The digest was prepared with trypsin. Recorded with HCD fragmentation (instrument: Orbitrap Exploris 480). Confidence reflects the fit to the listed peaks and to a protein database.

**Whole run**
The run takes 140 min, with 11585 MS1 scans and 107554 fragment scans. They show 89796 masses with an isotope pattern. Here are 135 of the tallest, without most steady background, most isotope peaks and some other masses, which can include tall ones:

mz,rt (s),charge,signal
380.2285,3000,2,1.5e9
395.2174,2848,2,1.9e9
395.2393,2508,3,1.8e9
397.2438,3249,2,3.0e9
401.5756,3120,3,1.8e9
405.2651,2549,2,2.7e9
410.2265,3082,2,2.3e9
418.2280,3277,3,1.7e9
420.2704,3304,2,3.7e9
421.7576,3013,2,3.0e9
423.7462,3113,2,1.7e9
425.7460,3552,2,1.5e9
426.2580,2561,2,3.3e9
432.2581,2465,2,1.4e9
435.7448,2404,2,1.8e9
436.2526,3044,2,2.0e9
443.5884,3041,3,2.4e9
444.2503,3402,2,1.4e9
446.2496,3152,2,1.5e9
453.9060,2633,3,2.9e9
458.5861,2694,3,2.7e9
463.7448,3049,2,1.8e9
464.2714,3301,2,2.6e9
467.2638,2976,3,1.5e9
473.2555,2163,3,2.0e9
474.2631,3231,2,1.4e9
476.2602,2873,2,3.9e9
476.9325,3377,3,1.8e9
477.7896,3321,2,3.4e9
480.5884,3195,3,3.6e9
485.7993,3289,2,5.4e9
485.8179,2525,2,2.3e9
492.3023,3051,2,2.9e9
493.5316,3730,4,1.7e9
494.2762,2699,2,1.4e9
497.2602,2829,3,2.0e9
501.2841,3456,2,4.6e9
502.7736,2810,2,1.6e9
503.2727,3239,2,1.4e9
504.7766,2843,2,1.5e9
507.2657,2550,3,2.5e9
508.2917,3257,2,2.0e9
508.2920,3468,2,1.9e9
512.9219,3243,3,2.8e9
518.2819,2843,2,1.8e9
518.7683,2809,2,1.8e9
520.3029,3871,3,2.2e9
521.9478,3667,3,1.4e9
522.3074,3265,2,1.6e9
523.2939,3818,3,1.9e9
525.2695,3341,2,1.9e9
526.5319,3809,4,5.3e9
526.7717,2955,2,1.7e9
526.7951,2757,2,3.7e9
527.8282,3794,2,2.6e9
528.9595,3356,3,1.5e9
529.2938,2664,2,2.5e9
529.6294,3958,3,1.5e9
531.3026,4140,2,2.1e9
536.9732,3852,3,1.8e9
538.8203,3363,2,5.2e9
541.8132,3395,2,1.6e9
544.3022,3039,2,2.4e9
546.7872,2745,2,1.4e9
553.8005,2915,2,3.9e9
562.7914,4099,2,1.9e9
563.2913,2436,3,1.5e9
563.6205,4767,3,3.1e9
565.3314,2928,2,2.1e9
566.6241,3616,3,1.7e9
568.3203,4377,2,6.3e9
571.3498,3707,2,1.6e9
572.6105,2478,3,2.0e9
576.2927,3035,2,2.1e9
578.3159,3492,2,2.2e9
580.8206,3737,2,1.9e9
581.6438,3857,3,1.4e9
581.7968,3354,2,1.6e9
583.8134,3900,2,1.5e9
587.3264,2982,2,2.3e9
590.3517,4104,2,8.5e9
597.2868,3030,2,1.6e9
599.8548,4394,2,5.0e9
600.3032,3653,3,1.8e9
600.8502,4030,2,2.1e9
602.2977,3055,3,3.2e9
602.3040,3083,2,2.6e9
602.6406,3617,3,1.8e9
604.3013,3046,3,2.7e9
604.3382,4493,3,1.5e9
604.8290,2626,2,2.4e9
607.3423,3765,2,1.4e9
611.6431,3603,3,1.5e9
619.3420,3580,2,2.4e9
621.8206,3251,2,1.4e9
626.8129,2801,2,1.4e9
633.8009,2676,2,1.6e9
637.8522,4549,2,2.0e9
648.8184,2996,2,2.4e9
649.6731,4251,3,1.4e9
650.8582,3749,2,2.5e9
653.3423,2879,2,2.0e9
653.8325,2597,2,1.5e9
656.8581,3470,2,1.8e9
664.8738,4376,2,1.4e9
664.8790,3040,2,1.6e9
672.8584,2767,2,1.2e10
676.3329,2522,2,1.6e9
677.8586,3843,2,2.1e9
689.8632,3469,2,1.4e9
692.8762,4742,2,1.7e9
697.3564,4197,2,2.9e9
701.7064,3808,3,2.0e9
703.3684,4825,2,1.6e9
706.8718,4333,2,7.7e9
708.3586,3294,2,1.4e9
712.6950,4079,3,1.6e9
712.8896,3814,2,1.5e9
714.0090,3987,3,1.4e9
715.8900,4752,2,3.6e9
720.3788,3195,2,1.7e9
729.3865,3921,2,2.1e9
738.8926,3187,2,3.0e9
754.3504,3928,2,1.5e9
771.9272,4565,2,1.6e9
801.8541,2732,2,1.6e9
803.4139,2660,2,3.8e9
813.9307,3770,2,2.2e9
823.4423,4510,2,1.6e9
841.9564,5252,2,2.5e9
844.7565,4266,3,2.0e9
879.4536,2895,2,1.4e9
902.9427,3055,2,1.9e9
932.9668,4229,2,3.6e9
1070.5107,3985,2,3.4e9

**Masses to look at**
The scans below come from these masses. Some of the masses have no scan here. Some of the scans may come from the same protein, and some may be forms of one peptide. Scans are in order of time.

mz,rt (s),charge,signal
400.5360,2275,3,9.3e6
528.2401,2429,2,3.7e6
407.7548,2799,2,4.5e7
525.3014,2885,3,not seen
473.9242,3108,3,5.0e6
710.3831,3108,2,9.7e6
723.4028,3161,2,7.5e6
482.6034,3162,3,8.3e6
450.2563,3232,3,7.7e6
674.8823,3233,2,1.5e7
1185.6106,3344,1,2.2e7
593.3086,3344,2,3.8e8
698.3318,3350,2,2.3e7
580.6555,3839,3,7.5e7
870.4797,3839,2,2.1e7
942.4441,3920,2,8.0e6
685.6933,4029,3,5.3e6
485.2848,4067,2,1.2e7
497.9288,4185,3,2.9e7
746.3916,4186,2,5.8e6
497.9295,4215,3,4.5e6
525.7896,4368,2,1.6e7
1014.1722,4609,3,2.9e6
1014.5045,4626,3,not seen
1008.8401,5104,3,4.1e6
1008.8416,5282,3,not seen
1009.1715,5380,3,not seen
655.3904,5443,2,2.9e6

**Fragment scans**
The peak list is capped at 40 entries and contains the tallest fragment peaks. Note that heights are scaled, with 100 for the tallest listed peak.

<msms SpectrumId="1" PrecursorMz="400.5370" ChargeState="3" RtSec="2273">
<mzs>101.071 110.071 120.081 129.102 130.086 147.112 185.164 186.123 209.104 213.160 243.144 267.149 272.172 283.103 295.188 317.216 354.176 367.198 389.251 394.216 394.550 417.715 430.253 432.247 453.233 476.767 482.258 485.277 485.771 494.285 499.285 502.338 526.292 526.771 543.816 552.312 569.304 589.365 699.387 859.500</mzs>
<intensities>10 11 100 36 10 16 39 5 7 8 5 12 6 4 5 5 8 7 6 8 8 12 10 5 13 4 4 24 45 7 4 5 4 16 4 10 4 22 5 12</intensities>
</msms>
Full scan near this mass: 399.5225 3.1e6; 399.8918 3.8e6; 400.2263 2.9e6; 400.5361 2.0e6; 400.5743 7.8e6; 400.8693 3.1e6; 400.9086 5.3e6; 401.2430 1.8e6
Rank 1: QPGTYTYNKK - favoured
Peak identities: y1 (147.112); y3 (389.251); y4 (552.312); y1-H2O (129.102); y1-NH3 (130.086); a1 (101.071)

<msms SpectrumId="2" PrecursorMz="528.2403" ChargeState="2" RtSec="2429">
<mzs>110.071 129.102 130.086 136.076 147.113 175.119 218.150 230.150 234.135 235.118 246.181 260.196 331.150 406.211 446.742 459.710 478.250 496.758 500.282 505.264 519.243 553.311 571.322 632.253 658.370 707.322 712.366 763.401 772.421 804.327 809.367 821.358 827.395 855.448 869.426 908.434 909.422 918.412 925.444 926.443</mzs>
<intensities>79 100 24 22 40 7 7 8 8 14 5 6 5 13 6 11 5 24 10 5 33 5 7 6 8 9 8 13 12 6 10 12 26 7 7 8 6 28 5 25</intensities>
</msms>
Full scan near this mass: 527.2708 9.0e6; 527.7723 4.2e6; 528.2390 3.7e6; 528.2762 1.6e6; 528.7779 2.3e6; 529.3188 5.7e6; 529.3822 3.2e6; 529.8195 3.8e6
Rank 1: HPNWDMGAK - secure
Peak identities: y1 (147.113); y2 (218.150); y4 (406.211); y6 (707.322); y7 (821.358); y8 (918.412); y8++ (459.710); b2 (235.118); y1-H2O (129.102); y1-NH3 (130.086); y7-NH3 (804.327); b3-H2O (331.150); b5-H2O (632.253); immonium H (110.071)

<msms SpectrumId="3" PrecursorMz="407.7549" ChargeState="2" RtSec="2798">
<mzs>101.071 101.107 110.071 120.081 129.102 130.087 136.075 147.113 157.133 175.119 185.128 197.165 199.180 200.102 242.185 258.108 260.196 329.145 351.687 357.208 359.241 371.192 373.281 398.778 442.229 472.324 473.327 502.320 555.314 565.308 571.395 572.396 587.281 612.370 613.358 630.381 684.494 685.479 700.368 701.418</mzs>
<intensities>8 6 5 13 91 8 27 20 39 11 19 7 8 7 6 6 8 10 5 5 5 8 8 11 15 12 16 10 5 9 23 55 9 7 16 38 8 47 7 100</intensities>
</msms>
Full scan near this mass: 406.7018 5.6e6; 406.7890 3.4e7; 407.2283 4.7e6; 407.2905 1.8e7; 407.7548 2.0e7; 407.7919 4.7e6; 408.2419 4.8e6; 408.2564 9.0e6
Rank 1: IAQELIK - uncertain / LAQELLK - uncertain
Leucine and isoleucine cannot be told apart here.
Peak identities, taking the likeliest candidate: y1 (147.113); y2 (260.196); y3 (373.281); y4 (502.320); y5 (630.381); y6 (701.418); b2 (185.128); b4 (442.229); b5 (555.314); y1-H2O (129.102); y1-NH3 (130.087); y2-H2O (242.185); y5-H2O (612.370); y5-NH3 (613.358); a2 (157.133); internal AQ (200.102); internal QE (258.108); internal AQE (329.145); internal QEL (371.192); immonium Q (101.071); immonium K (101.107)

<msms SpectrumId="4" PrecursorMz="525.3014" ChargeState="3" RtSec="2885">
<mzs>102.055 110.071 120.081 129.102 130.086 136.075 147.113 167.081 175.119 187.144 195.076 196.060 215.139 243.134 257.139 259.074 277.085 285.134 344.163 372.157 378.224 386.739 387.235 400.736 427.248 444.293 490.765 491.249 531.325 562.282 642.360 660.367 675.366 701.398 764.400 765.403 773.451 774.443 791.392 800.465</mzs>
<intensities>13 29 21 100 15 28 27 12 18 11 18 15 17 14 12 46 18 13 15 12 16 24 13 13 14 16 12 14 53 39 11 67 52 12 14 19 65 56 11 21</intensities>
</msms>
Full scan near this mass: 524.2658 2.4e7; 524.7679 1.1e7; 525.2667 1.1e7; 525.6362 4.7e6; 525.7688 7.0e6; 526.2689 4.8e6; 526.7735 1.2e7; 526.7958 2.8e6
Rank 1: KFKPEAVVIANETK - probable
Peak identities: y1 (147.113); y4 (491.249); y5 (562.282); y6 (675.366); b6 (701.398); b7 (800.465); b7++ (400.736); y1-H2O (129.102); y1-NH3 (130.086); b3-NH3 (387.235); immonium E (102.055); immonium F (120.081)

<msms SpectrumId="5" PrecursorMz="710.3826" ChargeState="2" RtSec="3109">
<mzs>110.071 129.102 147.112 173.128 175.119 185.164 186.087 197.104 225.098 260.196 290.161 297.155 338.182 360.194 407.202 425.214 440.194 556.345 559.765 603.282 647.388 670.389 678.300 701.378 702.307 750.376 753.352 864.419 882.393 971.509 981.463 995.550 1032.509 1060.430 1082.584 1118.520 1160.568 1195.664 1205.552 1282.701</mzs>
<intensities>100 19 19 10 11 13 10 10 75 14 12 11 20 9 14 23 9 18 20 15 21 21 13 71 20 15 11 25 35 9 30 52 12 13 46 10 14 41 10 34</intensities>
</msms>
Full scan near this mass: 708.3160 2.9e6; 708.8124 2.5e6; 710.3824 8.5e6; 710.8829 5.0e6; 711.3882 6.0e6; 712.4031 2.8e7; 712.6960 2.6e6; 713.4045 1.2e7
Rank 1: HSISPLDNPAQIK - secure
Peak identities: y1 (147.112); y2 (260.196); y5 (556.345); y6 (670.389); y9 (995.550); y10 (1082.584); y11 (1195.664); y12 (1282.701); b2 (225.098); b3 (338.182); b4 (425.214); b7 (750.376); b8 (864.419); b10 (1032.509); b11 (1160.568); y1-H2O (129.102); b4-H2O (407.202); a2 (197.104); precursor-H2O++ (701.378); internal PAQ (297.155); immonium H (110.071)

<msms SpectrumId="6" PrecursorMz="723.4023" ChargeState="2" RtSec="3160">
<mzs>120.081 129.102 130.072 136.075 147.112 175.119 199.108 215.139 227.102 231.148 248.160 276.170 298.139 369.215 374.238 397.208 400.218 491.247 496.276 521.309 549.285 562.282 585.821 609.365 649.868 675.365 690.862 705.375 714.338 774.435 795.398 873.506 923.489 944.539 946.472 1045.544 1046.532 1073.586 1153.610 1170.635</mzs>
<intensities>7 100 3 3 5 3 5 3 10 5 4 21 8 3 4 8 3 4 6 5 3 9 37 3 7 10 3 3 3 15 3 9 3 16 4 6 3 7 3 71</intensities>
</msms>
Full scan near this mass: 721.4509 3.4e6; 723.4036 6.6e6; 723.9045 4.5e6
Relative to scan 4, the neutral mass is about 128.09 Da lighter. Shared peaks include that scan's y1, y4, y5 and y6.
Rank 1: FKPEAVVIANETK - secure
Peak identities: y1 (147.112); y2 (248.160); y4 (491.247); y5 (562.282); y6 (675.365); y7 (774.435); y8 (873.506); y9 (944.539); y10 (1073.586); y11 (1170.635); y11++ (585.821); y12++ (649.868); b2 (276.170); y1-H2O (129.102); y11-NH3 (1153.610); internal PE-CO (199.108); internal PE (227.102); internal PEA (298.139); internal PEAV (397.208); internal PEAVV (496.276); immonium F (120.081)

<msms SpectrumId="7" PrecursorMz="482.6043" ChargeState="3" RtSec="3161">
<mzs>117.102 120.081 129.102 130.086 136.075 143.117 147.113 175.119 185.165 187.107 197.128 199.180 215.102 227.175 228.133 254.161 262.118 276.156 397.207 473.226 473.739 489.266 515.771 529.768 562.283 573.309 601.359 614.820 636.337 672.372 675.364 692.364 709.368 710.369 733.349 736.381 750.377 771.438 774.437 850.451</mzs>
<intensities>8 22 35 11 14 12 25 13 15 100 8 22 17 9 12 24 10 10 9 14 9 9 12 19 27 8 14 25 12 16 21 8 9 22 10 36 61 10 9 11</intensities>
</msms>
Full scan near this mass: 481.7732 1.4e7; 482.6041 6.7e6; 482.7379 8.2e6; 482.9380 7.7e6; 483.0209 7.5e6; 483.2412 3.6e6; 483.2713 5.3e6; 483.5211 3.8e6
The same neutral mass as scan 6, in a different charge state and at about the same time. The peaks in common include scan 6's y1, y5, y6 and y7.
Rank 1: FKPEAVVIANETK - probable
Peak identities: y1 (147.113); y5 (562.283); y6 (675.364); y7 (774.437); b5 (573.309); b6 (672.372); b7 (771.438); y1-H2O (129.102); y1-NH3 (130.086); internal PEAV (397.207); immonium F (120.081)

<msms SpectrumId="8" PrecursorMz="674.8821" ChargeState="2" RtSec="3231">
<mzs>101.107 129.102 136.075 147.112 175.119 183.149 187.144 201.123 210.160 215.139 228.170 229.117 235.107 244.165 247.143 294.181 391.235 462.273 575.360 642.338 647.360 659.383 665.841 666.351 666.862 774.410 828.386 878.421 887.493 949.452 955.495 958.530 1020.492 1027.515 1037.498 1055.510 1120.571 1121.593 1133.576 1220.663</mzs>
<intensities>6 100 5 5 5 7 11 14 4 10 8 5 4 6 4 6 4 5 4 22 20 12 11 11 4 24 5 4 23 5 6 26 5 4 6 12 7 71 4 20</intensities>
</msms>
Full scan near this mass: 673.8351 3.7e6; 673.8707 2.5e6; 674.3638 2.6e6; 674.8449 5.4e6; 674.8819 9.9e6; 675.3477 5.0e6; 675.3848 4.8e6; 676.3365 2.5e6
Rank 1: KVYAIDNALVSR - secure
Peak identities: y1 (175.119); y6 (659.383); y7 (774.410); y8 (887.493); y9 (958.530); y10 (1121.593); y11 (1220.663); b2 (228.170); b3 (391.235); b4 (462.273); b5 (575.360); b2-H2O (210.160); a1 (101.107); internal ID-CO (201.123); internal ID (229.117); internal YA (235.107); immonium Y (136.075)

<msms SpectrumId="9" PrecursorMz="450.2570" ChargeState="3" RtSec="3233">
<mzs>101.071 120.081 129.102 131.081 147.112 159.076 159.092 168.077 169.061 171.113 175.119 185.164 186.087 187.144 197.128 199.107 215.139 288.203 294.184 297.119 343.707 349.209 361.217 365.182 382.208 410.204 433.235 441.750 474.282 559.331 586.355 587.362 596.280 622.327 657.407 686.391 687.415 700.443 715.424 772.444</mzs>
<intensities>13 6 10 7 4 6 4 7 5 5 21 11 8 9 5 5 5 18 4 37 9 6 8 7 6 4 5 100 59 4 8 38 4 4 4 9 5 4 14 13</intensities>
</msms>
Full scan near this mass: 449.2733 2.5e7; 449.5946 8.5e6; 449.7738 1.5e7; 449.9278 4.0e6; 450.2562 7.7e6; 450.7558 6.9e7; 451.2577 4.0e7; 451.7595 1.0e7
Rank 1: KVYAIDNALVSR - uncertain
Peak identities: y1 (175.119); y3 (361.217)
Probable co-eluting peptide: QGQIWIR, charge 2, m/z 450.76; its peaks: b2 (186.087); y2 (288.203); y3 (474.282); y4 (587.362); y5 (715.424); y6 (772.444)

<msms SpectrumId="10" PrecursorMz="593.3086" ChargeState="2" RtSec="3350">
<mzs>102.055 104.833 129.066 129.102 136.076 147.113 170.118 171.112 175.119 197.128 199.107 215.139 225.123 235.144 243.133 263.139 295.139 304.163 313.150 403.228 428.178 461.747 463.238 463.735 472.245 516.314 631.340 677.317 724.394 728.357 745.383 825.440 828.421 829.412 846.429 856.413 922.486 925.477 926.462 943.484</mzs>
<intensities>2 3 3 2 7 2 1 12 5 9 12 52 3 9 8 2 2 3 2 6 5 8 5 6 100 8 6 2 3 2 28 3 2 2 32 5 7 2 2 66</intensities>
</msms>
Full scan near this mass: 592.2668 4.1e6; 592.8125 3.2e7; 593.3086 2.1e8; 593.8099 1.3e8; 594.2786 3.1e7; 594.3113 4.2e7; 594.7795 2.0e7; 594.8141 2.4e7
Rank 1: EIPTNDLVER - secure
Peak identities: y1 (175.119); y2 (304.163); y3 (403.228); y4 (516.314); y5 (631.340); y6 (745.383); y7 (846.429); y8 (943.484); y8++ (472.245); b2 (243.133); y6-NH3 (728.357); y7-H2O (828.421); y8-H2O (925.477); y8-NH3 (926.462); y8-H2O++ (463.238); y8-NH3++ (463.735); b2-H2O (225.123); a1 (102.055); a2 (215.139); internal PT-CO (171.112); internal PT (199.107); internal PTN-H2O (295.139); internal PTN (313.150); internal PTND (428.178)

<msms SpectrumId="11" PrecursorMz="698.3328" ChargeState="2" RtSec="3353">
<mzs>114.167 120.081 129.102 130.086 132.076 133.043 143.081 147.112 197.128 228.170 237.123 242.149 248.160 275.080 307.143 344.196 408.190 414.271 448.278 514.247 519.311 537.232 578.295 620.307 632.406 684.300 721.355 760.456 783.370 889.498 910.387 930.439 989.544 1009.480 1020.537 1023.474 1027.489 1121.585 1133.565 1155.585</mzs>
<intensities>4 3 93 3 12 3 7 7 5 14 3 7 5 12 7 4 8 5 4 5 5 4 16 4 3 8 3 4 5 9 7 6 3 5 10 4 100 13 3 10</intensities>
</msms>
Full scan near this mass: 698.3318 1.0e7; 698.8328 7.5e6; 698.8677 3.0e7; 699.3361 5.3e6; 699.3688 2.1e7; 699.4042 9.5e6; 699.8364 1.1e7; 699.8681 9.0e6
Rank 1: NC(+57.02)TMEQLATVTK - secure
Peak identities: y1 (147.112); y2 (248.160); y4 (448.278); y5 (519.311); y7 (760.456); y8 (889.498); y9 (1020.537); y10 (1121.585); b2 (275.080); y1-H2O (129.102); y1-NH3 (130.086); immonium C(cam) (133.043)
Probable co-eluting peptide: AAVKPFVFETC(+57.02)K, charge 2, m/z 698.87; its peaks: b2 (143.081); b3 (242.149); y2 (307.143); y3 (408.190); y4 (537.232); y5 (684.300); y6 (783.370); y7 (930.439); b9 (989.544); y8 (1027.489); y9 (1155.585)

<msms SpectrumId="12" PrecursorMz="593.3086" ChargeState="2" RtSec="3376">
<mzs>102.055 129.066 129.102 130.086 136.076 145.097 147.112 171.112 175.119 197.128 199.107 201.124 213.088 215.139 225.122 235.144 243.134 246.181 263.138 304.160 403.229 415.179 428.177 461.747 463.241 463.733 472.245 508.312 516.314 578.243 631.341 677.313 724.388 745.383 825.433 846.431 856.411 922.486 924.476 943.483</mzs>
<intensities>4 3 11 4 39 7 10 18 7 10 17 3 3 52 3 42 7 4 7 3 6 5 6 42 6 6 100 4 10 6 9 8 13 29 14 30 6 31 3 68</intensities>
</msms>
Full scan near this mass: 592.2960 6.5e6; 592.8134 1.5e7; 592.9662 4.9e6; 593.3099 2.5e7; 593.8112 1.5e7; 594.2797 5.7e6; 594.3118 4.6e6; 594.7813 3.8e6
The same precursor as scan 10 and at about the same time. The peaks in common include that scan's y2, y3, y4, y5, y6, y7, y8 and y8++.
Rank 1: EIPTNDLVER - secure
Peak identities: y1 (175.119); y2 (304.160); y3 (403.229); y4 (516.314); y5 (631.341); y6 (745.383); y7 (846.431); y8 (943.483); y8++ (472.245); b2 (243.134); y8-H2O++ (463.241); y8-NH3++ (463.733); b2-H2O (225.122); a1 (102.055); a2 (215.139); internal PT-CO (171.112); internal PT (199.107); internal PTND (428.177)

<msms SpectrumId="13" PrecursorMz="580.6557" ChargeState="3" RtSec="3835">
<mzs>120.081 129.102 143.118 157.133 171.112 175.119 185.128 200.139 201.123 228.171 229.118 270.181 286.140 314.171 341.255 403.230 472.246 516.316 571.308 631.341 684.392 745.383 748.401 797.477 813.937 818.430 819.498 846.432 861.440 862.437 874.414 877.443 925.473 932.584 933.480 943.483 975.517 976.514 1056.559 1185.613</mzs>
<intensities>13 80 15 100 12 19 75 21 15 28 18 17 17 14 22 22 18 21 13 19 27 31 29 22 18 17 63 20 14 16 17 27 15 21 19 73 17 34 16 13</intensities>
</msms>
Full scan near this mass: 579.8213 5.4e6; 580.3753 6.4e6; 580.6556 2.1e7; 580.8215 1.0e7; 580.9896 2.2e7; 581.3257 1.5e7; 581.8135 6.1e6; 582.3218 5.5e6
Compared with scan 10, the neutral mass is about 554.34 Da heavier. Shared peaks include that scan's y1, y3, y4, y5, y6, y7, y8 and y8++. Shifted by that mass: that scan's b2 to 797.477 (b7 here).
Rank 1: IAEIKEIPTNDLVER - secure
Peak identities: y1 (175.119); y3 (403.230); y4 (516.316); y5 (631.341); y6 (745.383); y7 (846.432); y8 (943.483); y8++ (472.246); y9 (1056.559); y10 (1185.613); y14++ (813.937); b2 (185.128); b3 (314.171); b6 (684.392); b7 (797.477); y8-H2O (925.473); a2 (157.133); internal DL-CO (201.123); internal DL (229.118)

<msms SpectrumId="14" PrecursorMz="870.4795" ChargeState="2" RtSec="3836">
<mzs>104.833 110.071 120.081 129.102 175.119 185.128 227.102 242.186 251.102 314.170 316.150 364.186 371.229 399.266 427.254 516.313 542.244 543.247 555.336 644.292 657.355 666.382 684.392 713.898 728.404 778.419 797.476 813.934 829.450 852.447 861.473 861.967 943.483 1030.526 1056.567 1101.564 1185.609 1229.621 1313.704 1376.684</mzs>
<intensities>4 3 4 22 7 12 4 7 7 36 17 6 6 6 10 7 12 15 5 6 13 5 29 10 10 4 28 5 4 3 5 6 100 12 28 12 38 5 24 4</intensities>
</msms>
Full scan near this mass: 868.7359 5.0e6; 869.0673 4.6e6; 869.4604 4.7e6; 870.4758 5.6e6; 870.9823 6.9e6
Same neutral mass as scan 13, at another charge and at about the same time. The peaks in common include that scan's b6, b7, y1, y4, y8, y9, y10 and y14++.
Rank 1: IAEIKEIPTNDLVER - secure
Peak identities: y1 (175.119); y4 (516.313); y8 (943.483); y9 (1056.567); y10 (1185.609); y11 (1313.704); y11++ (657.355); y12++ (713.898); y13++ (778.419); y14++ (813.934); b2 (185.128); b3 (314.170); b4 (427.254); b6 (684.392); b7 (797.476); b6-H2O (666.382); precursor-H2O++ (861.473); precursor-NH3++ (861.967); internal IK (242.186); internal EIK (371.229)
Probable co-eluting peptide: SYIFQASNTPAATAAAR, charge 2, m/z 870.44; its peaks: b2 (251.102); b3 (364.186); y8 (728.404); y9 (829.450); y11 (1030.526); y12 (1101.564); y13 (1229.621); y14 (1376.684)

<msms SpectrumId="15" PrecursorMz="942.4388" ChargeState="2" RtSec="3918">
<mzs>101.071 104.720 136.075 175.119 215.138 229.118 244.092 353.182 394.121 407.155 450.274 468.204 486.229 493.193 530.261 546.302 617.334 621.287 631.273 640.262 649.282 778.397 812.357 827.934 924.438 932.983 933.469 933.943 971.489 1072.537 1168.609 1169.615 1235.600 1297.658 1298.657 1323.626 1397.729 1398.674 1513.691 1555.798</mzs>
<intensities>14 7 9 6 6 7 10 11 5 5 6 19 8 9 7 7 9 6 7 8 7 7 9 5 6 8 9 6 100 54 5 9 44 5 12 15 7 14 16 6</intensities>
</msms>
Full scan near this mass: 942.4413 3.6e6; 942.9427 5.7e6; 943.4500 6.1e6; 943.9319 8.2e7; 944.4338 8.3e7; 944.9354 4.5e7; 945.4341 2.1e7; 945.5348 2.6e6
Rank 1: ELQDYYTPQEAGNLSR - secure
Peak identities: y1 (175.119); y5 (546.302); y6 (617.334); y9 (971.489); y10 (1072.537); y11 (1235.600); y12 (1398.674); y13 (1513.691); b5 (649.282); b3-H2O (353.182); b4-H2O (468.204); b5-H2O (631.273); a2 (215.138); a5 (621.287); internal QD (244.092); internal QDY (407.155); immonium Q (101.071); immonium Y (136.075)

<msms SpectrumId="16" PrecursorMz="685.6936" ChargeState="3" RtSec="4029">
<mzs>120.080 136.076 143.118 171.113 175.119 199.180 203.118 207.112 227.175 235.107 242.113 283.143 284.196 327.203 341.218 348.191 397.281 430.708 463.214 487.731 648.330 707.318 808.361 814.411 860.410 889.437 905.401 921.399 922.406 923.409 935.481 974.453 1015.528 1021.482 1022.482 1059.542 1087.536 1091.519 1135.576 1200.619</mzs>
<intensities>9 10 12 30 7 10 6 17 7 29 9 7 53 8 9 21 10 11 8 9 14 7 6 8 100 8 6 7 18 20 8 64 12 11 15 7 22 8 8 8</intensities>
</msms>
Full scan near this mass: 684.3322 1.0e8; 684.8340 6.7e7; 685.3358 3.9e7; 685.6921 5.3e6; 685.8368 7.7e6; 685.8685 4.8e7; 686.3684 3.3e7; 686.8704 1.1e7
Rank 1: none found
Some peaks fit a peptide that may have been co-isolated: AVLINPDGSLTDR, charge 2, m/z 685.87; its peaks: b2 (171.113); y1 (175.119); b3 (284.196); b4 (397.281); y6 (648.330); y8 (860.410); y9 (974.453); y10 (1087.536); y11 (1200.619)

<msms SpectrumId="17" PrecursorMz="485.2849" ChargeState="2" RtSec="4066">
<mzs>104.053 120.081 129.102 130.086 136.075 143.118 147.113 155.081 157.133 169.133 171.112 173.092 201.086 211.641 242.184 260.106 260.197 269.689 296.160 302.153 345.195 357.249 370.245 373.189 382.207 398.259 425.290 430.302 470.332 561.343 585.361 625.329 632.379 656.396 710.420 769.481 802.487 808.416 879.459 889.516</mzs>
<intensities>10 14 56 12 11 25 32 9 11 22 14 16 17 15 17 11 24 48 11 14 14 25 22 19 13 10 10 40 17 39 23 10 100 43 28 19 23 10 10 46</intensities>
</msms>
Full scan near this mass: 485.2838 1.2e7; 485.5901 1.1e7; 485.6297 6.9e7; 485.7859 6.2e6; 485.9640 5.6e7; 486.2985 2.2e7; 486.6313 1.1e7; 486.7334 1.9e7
Rank 1: EALADLPIK - secure
Peak identities: y1 (147.113); y2 (260.197); y3 (357.249); y4 (470.332); y5 (585.361); y6 (656.396); y7 (769.481); b2 (201.086); y1-H2O (129.102); y1-NH3 (130.086); y2-H2O (242.184); b3-H2O (296.160); a2 (173.092)

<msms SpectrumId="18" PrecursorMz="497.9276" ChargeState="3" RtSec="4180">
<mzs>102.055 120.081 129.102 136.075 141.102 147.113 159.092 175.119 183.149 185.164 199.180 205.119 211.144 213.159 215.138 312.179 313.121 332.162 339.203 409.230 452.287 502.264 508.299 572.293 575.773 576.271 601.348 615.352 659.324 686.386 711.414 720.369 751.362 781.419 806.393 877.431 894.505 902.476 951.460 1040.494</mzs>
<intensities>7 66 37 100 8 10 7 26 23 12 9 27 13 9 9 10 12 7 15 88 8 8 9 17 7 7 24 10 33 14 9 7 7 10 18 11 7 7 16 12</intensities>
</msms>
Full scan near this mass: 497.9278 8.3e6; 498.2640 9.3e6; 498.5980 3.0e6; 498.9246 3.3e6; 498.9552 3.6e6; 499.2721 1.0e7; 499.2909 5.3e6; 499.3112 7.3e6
Rank 1: LPIQYAFSYPHR - secure
Peak identities: y1 (175.119); y2 (312.179); y3 (409.230); y3++ (205.119); y4 (572.293); y5 (659.324); y6 (806.393); y7 (877.431); y8 (1040.494); b2 (211.144); b4 (452.287); b5 (615.352); b6 (686.386); y9-H2O++ (575.773); y9-NH3++ (576.271); b8-H2O (902.476); a2 (183.149); internal PIQ (339.203); internal PIQY (502.264); internal PIQYAF (720.369); immonium F (120.081); immonium Y (136.075)

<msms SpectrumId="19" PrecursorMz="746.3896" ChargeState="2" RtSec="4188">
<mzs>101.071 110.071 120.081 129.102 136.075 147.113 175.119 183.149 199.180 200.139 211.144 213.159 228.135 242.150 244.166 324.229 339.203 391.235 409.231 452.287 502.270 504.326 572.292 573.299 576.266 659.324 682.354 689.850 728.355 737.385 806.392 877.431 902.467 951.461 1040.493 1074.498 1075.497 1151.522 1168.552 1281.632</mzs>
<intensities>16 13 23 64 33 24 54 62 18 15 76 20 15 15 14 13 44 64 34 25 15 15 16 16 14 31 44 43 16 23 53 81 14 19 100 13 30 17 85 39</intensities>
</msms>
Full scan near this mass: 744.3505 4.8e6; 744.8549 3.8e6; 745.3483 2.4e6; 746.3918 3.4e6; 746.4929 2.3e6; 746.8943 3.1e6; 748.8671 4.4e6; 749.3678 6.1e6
The same neutral mass as scan 18, at another charge and at about the same time. The peaks in common include scan 18's b4, y1, y3, y4, y5, y6, y7 and y8.
Rank 1: LPIQYAFSYPHR - secure
Peak identities: y1 (175.119); y3 (409.231); y4 (572.292); y5 (659.324); y6 (806.392); y7 (877.431); y8 (1040.493); y9 (1168.552); y10 (1281.632); y11++ (689.850); b2 (211.144); b3 (324.229); b4 (452.287); y9-NH3 (1151.522); y9-NH3++ (576.266); a2 (183.149); precursor-H2O++ (737.385); internal IQ (242.150); internal PIQ (339.203); internal PIQYA (573.299); immonium Q (101.071); immonium H (110.071); immonium F (120.081); immonium Y (136.075)

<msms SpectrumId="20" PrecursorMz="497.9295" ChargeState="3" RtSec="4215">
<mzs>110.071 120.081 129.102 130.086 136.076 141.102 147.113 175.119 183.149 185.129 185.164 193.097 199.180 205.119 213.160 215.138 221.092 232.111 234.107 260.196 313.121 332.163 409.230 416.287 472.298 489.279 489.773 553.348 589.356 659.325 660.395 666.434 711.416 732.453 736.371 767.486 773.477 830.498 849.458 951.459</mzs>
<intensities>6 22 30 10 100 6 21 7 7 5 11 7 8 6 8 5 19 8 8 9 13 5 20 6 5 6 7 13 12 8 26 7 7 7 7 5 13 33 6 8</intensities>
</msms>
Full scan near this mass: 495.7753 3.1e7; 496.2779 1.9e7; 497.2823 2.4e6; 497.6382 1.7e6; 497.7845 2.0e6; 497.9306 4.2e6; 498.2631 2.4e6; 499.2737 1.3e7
Same neutral mass as scan 19, in a different charge state and at about the same time. Shared peaks include scan 19's y1, y3 and y5.
Rank 1: LPIQYAFSYPHR - probable
Peak identities: y1 (175.119); y3 (409.230); y3++ (205.119); y5 (659.325); a2 (183.149); immonium H (110.071); immonium F (120.081); immonium Y (136.076)

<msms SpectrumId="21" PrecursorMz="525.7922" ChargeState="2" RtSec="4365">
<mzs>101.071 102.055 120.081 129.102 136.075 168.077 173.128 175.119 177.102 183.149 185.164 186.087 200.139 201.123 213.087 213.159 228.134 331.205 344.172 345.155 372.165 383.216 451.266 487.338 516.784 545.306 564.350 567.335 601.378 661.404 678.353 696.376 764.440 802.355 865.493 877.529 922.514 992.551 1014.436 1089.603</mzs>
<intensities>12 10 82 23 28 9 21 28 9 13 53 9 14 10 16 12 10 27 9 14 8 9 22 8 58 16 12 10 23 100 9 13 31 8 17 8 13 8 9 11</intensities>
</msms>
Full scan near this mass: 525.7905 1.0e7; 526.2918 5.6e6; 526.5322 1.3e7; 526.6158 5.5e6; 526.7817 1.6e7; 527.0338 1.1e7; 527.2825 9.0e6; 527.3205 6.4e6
Rank 1: QGGFPIYLR - secure
Peak identities: y1 (175.119); y3 (451.266); y4 (564.350); y5 (661.404); y5++ (331.205); y7 (865.493); y8 (922.514); b2 (186.087); b2-H2O (168.077); b4-H2O (372.165); a1 (101.071); precursor-H2O++ (516.784); immonium F (120.081); immonium Y (136.075)
Probable co-eluting peptide: VINLDKDSEPDIYNAIKR, charge 4, m/z 526.53; its peaks: b2 (213.159); y4 (487.338); y5 (601.378); y6 (764.440); y7 (877.529); y8 (992.551); y9 (1089.603)

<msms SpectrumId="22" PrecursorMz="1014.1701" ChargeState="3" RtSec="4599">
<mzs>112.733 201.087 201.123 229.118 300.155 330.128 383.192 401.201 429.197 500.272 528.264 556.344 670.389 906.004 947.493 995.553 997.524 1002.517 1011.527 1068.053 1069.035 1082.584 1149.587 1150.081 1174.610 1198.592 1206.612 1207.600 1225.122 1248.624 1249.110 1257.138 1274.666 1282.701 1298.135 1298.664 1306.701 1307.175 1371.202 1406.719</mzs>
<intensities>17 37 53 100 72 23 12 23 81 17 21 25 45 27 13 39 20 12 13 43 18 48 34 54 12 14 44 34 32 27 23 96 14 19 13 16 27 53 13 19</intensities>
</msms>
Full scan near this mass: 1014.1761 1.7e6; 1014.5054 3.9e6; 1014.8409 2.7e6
Compared with scan 5, this peptide measures about 1620.74 Da heavier. Recurring here: scan 5's y5, y6, y9, y10 and y12.
Rank 1: VEAEVTNYNQM(+15.99)VLNHSISPLDNPAQIK - probable
Peak identities: y5 (556.344); y6 (670.389); y9 (995.553); y10 (1082.584); y12 (1282.701); y19++ (1068.053); y20++ (1149.587); y21++ (1206.612); y22++ (1257.138); y24++ (1371.202); y25++ (1406.719); b2 (229.118); b3 (300.155); b4 (429.197); b5 (528.264); y18-NH3++ (1002.517); y21-CH4SO++ (1174.610); y22-CH4SO++ (1225.122); y22-NH3++ (1248.624); y23-NH3++ (1298.135); a2 (201.123); a4 (401.201); a5 (500.272); internal EA (201.087); internal EAE (330.128); y20++ 13C (1150.081)

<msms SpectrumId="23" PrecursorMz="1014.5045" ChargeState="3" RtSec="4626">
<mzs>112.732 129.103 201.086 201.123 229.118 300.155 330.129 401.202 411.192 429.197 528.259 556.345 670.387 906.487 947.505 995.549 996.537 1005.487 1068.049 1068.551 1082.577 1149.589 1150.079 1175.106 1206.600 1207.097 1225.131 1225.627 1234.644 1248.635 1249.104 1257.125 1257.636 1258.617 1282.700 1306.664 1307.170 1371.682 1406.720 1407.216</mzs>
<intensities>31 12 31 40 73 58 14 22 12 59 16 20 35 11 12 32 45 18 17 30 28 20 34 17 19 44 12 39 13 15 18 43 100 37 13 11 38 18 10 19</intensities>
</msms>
Rank 1: VEAEVTNYNQM(+15.99)VLNHSISPLDNPAQIK at M+1 - favoured
Peak identities: y5 (556.345); y6 (670.387); y9 (995.549); y10 (1082.577); y12 (1282.700); y19++ (1068.049); y20++ (1149.589); y21++ (1206.600); y22++ (1257.125); y23++ (1306.664); b2 (229.118); b3 (300.155); b4 (429.197); y1-H2O (129.103); y22-CH4SO++ (1225.131); b4-H2O (411.192); a2 (201.123); a4 (401.202); internal EA (201.086); internal EAE (330.129); y19++ 13C (1068.551); y21++ 13C (1207.097); y22-CH4SO++ 13C (1225.627); y22++ 13C (1257.636); y23++ 13C (1307.170)

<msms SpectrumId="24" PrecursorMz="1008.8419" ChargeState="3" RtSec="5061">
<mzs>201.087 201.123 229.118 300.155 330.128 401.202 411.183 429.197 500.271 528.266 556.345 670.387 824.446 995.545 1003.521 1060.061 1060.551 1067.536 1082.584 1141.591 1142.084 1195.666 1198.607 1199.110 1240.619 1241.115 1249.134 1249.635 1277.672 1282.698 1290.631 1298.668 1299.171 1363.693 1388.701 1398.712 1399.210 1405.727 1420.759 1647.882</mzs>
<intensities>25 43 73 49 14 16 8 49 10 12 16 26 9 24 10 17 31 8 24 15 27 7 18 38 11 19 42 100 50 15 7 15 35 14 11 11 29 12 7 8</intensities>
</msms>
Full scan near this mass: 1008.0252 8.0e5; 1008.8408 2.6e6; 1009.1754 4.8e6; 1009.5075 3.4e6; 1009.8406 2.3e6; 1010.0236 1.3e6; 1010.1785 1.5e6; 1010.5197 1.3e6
Against scan 22, the neutral mass is about 15.98 Da lighter. Shared peaks include that scan's b3, b4, b5, y5, y6, y9, y10 and y12. Shifted by that mass, divided by the ion's charge: scan 22's y19++ to 1060.061, y20++ to 1141.591, y21++ to 1198.607, y22++ to 1249.134, y25++ to 1398.712.
Rank 1: VEAEVTNYNQMVLNHSISPLDNPAQIK - secure
Peak identities: y5 (556.345); y6 (670.387); y9 (995.545); y10 (1082.584); y11 (1195.666); y12 (1282.698); y19++ (1060.061); y20++ (1141.591); y21++ (1198.607); y22++ (1249.134); y23++ (1298.668); y25++ (1398.712); b2 (229.118); b3 (300.155); b4 (429.197); b5 (528.266); y22-NH3++ (1240.619); b4-H2O (411.183); a2 (201.123); a4 (401.202); a5 (500.271); internal EA (201.087); internal EAE (330.128); y20++ 13C (1142.084); y21++ 13C (1199.110); y22-NH3++ 13C (1241.115); y22++ 13C (1249.635); y23++ 13C (1299.171); y25++ 13C (1399.210)

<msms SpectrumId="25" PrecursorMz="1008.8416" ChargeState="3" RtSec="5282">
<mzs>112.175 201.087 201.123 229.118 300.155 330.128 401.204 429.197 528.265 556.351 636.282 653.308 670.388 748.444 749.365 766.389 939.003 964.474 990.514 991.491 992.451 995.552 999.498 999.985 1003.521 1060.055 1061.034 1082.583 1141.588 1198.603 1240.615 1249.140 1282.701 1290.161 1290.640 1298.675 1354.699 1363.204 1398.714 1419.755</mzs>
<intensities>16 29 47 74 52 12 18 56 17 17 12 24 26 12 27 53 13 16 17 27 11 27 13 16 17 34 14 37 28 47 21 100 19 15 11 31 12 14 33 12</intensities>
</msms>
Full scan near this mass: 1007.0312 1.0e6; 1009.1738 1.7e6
The same precursor as scan 24, but 4 min later. Shared peaks include that scan's y10, y12, y19++, y20++, y21++, y22++, y23++ and y25++.
Rank 1: VEAEVTNYNQMVLNHSISPLDNPAQIK - secure
Peak identities: y5 (556.351); y6 (670.388); y9 (995.552); y10 (1082.583); y12 (1282.701); y13 (1419.755); y17++ (939.003); y19++ (1060.055); y20++ (1141.588); y21++ (1198.603); y22++ (1249.140); y23++ (1298.675); y24++ (1363.204); y25++ (1398.714); b2 (229.118); b3 (300.155); b4 (429.197); b5 (528.265); y22-NH3++ (1240.615); y23-NH3++ (1290.161); a2 (201.123); a4 (401.204); internal EA (201.087); internal EAE (330.128)

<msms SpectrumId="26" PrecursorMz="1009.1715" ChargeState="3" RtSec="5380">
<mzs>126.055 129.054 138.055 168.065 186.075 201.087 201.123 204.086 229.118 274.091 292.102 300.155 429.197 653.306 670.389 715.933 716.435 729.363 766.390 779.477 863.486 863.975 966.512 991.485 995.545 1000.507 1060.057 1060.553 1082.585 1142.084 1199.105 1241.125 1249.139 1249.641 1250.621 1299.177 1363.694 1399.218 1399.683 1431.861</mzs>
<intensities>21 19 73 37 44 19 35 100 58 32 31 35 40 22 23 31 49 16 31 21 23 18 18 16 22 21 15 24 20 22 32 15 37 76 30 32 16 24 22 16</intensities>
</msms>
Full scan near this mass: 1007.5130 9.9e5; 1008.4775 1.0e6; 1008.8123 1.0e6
Rank 1: VEAEVTNYN(+0.98)QMVLNHSISPLDNPAQIK - uncertain / VEAEVTNYNQMVLN(+0.98)HSISPLDNPAQIK - uncertain / VEAEVTNYNQ(+0.98)MVLNHSISPLDNPAQIK - outside chance
The peaks do not settle the modification site.
Peak identities, taking the likeliest candidate: y6 (670.389); y9 (995.545); y10 (1082.585); y19++ (1060.553); y20++ (1142.084); y21++ (1199.105); y22++ (1249.641); y23++ (1299.177); y24++ (1363.694); y25++ (1399.218); b2 (229.118); b3 (300.155); b4 (429.197); y22-NH3++ (1241.125); a2 (201.123)

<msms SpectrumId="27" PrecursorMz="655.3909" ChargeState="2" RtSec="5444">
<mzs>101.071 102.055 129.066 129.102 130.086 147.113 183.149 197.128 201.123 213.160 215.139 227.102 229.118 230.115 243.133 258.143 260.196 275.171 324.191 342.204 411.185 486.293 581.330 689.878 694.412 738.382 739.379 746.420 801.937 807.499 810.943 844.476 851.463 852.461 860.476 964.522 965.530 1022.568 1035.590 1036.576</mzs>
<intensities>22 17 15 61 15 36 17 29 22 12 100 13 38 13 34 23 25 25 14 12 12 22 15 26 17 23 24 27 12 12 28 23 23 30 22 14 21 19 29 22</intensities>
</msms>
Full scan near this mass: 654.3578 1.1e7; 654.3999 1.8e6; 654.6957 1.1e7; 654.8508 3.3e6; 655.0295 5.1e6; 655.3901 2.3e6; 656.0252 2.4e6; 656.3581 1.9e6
Rank 1: (-17.03)-QLLKDIIIDQK - secure
Peak identities: y1 (147.113); y2 (275.171); y7 (844.476); b5 (581.330); b6 (694.412); b7 (807.499); y1-H2O (129.102); y1-NH3 (130.086); y2-NH3 (258.143); a2 (197.128); internal DII (342.204); immonium Q (101.071)

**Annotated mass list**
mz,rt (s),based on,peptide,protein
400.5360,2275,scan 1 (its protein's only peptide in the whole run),QPGTYTYNKK (uncertain),"Major fimbrial subunit protein N-terminal domain-containing protein (Q89ZZ7), if the peptide is right (rests on one peptide)"
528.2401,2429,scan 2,HPNWDMGAK,dxr
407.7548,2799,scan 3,IAQELIK (I or L uncertain),dxr
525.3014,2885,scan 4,KFKPEAVVIANETK,dxr
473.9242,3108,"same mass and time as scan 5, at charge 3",HSISPLDNPAQIK,rpmC
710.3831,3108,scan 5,HSISPLDNPAQIK,rpmC
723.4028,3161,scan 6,FKPEAVVIANETK,dxr
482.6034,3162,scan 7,FKPEAVVIANETK,dxr
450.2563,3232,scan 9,KVYAIDNALVSR (uncertain),"ATP-binding protein (A0AAQ0LPL4), if the peptide is right"
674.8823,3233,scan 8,KVYAIDNALVSR,ATP-binding protein (A0AAQ0LPL4)
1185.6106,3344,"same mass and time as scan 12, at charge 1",EIPTNDLVER,rpmC
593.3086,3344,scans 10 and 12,EIPTNDLVER,rpmC
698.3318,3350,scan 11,NC(+57.02)TMEQLATVTK,dxr
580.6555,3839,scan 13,IAEIKEIPTNDLVER,rpmC
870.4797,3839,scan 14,IAEIKEIPTNDLVER,rpmC
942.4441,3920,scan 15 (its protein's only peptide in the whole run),ELQDYYTPQEAGNLSR,prmC (rests on one peptide)
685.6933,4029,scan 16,unknown,-
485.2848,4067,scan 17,EALADLPIK,dxr
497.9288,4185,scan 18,LPIQYAFSYPHR,dxr
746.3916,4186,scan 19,LPIQYAFSYPHR,dxr
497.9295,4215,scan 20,LPIQYAFSYPHR,dxr
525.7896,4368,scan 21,QGGFPIYLR,ATP-binding protein (A0AAQ0LPL4)
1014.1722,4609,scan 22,VEAEVTNYNQM(+15.99)VLNHSISPLDNPAQIK,rpmC
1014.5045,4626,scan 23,VEAEVTNYNQM(+15.99)VLNHSISPLDNPAQIK at M+1 (uncertain),"rpmC, if the peptide is right"
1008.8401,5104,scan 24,VEAEVTNYNQMVLNHSISPLDNPAQIK,rpmC
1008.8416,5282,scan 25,VEAEVTNYNQMVLNHSISPLDNPAQIK,rpmC
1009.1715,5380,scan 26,VEAEVTNYN(+0.98)QMVLNHSISPLDNPAQIK (site uncertain),rpmC
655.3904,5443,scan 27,(-17.03)-QLLKDIIIDQK,ATP-binding protein (A0AAQ0LPL4)

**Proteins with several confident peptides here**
- Scans 2, 3, 4, 6, 7, 11, 17, 18, 19 and 20: 7 peptides of 1-deoxy-D-xylulose 5-phosphate reductoisomerase (dxr, A0A6N2QX16, Bacteroides intestinalis). These scans cover residues 49-62, 68-76, 181-192, 198-206, 267-278 and 377-383 of its 383 residues.
- Scans 5, 10, 12, 13, 14, 22, 24, 25 and 26: 4 peptides of Large ribosomal subunit protein uL29 (rpmC, A0A6N2RG43, Bacteroides intestinalis). These scans cover residues 5-46 of its 67 residues. Scan 23 may belong here too.
- Scans 8, 21 and 27: 3 peptides of ATP-binding protein (DWX27_11305, A0AAQ0LPL4, Bacteroides intestinalis). These scans cover residues 3-13, 189-197 and 292-303 of its 415 residues. Scan 9 may belong here too.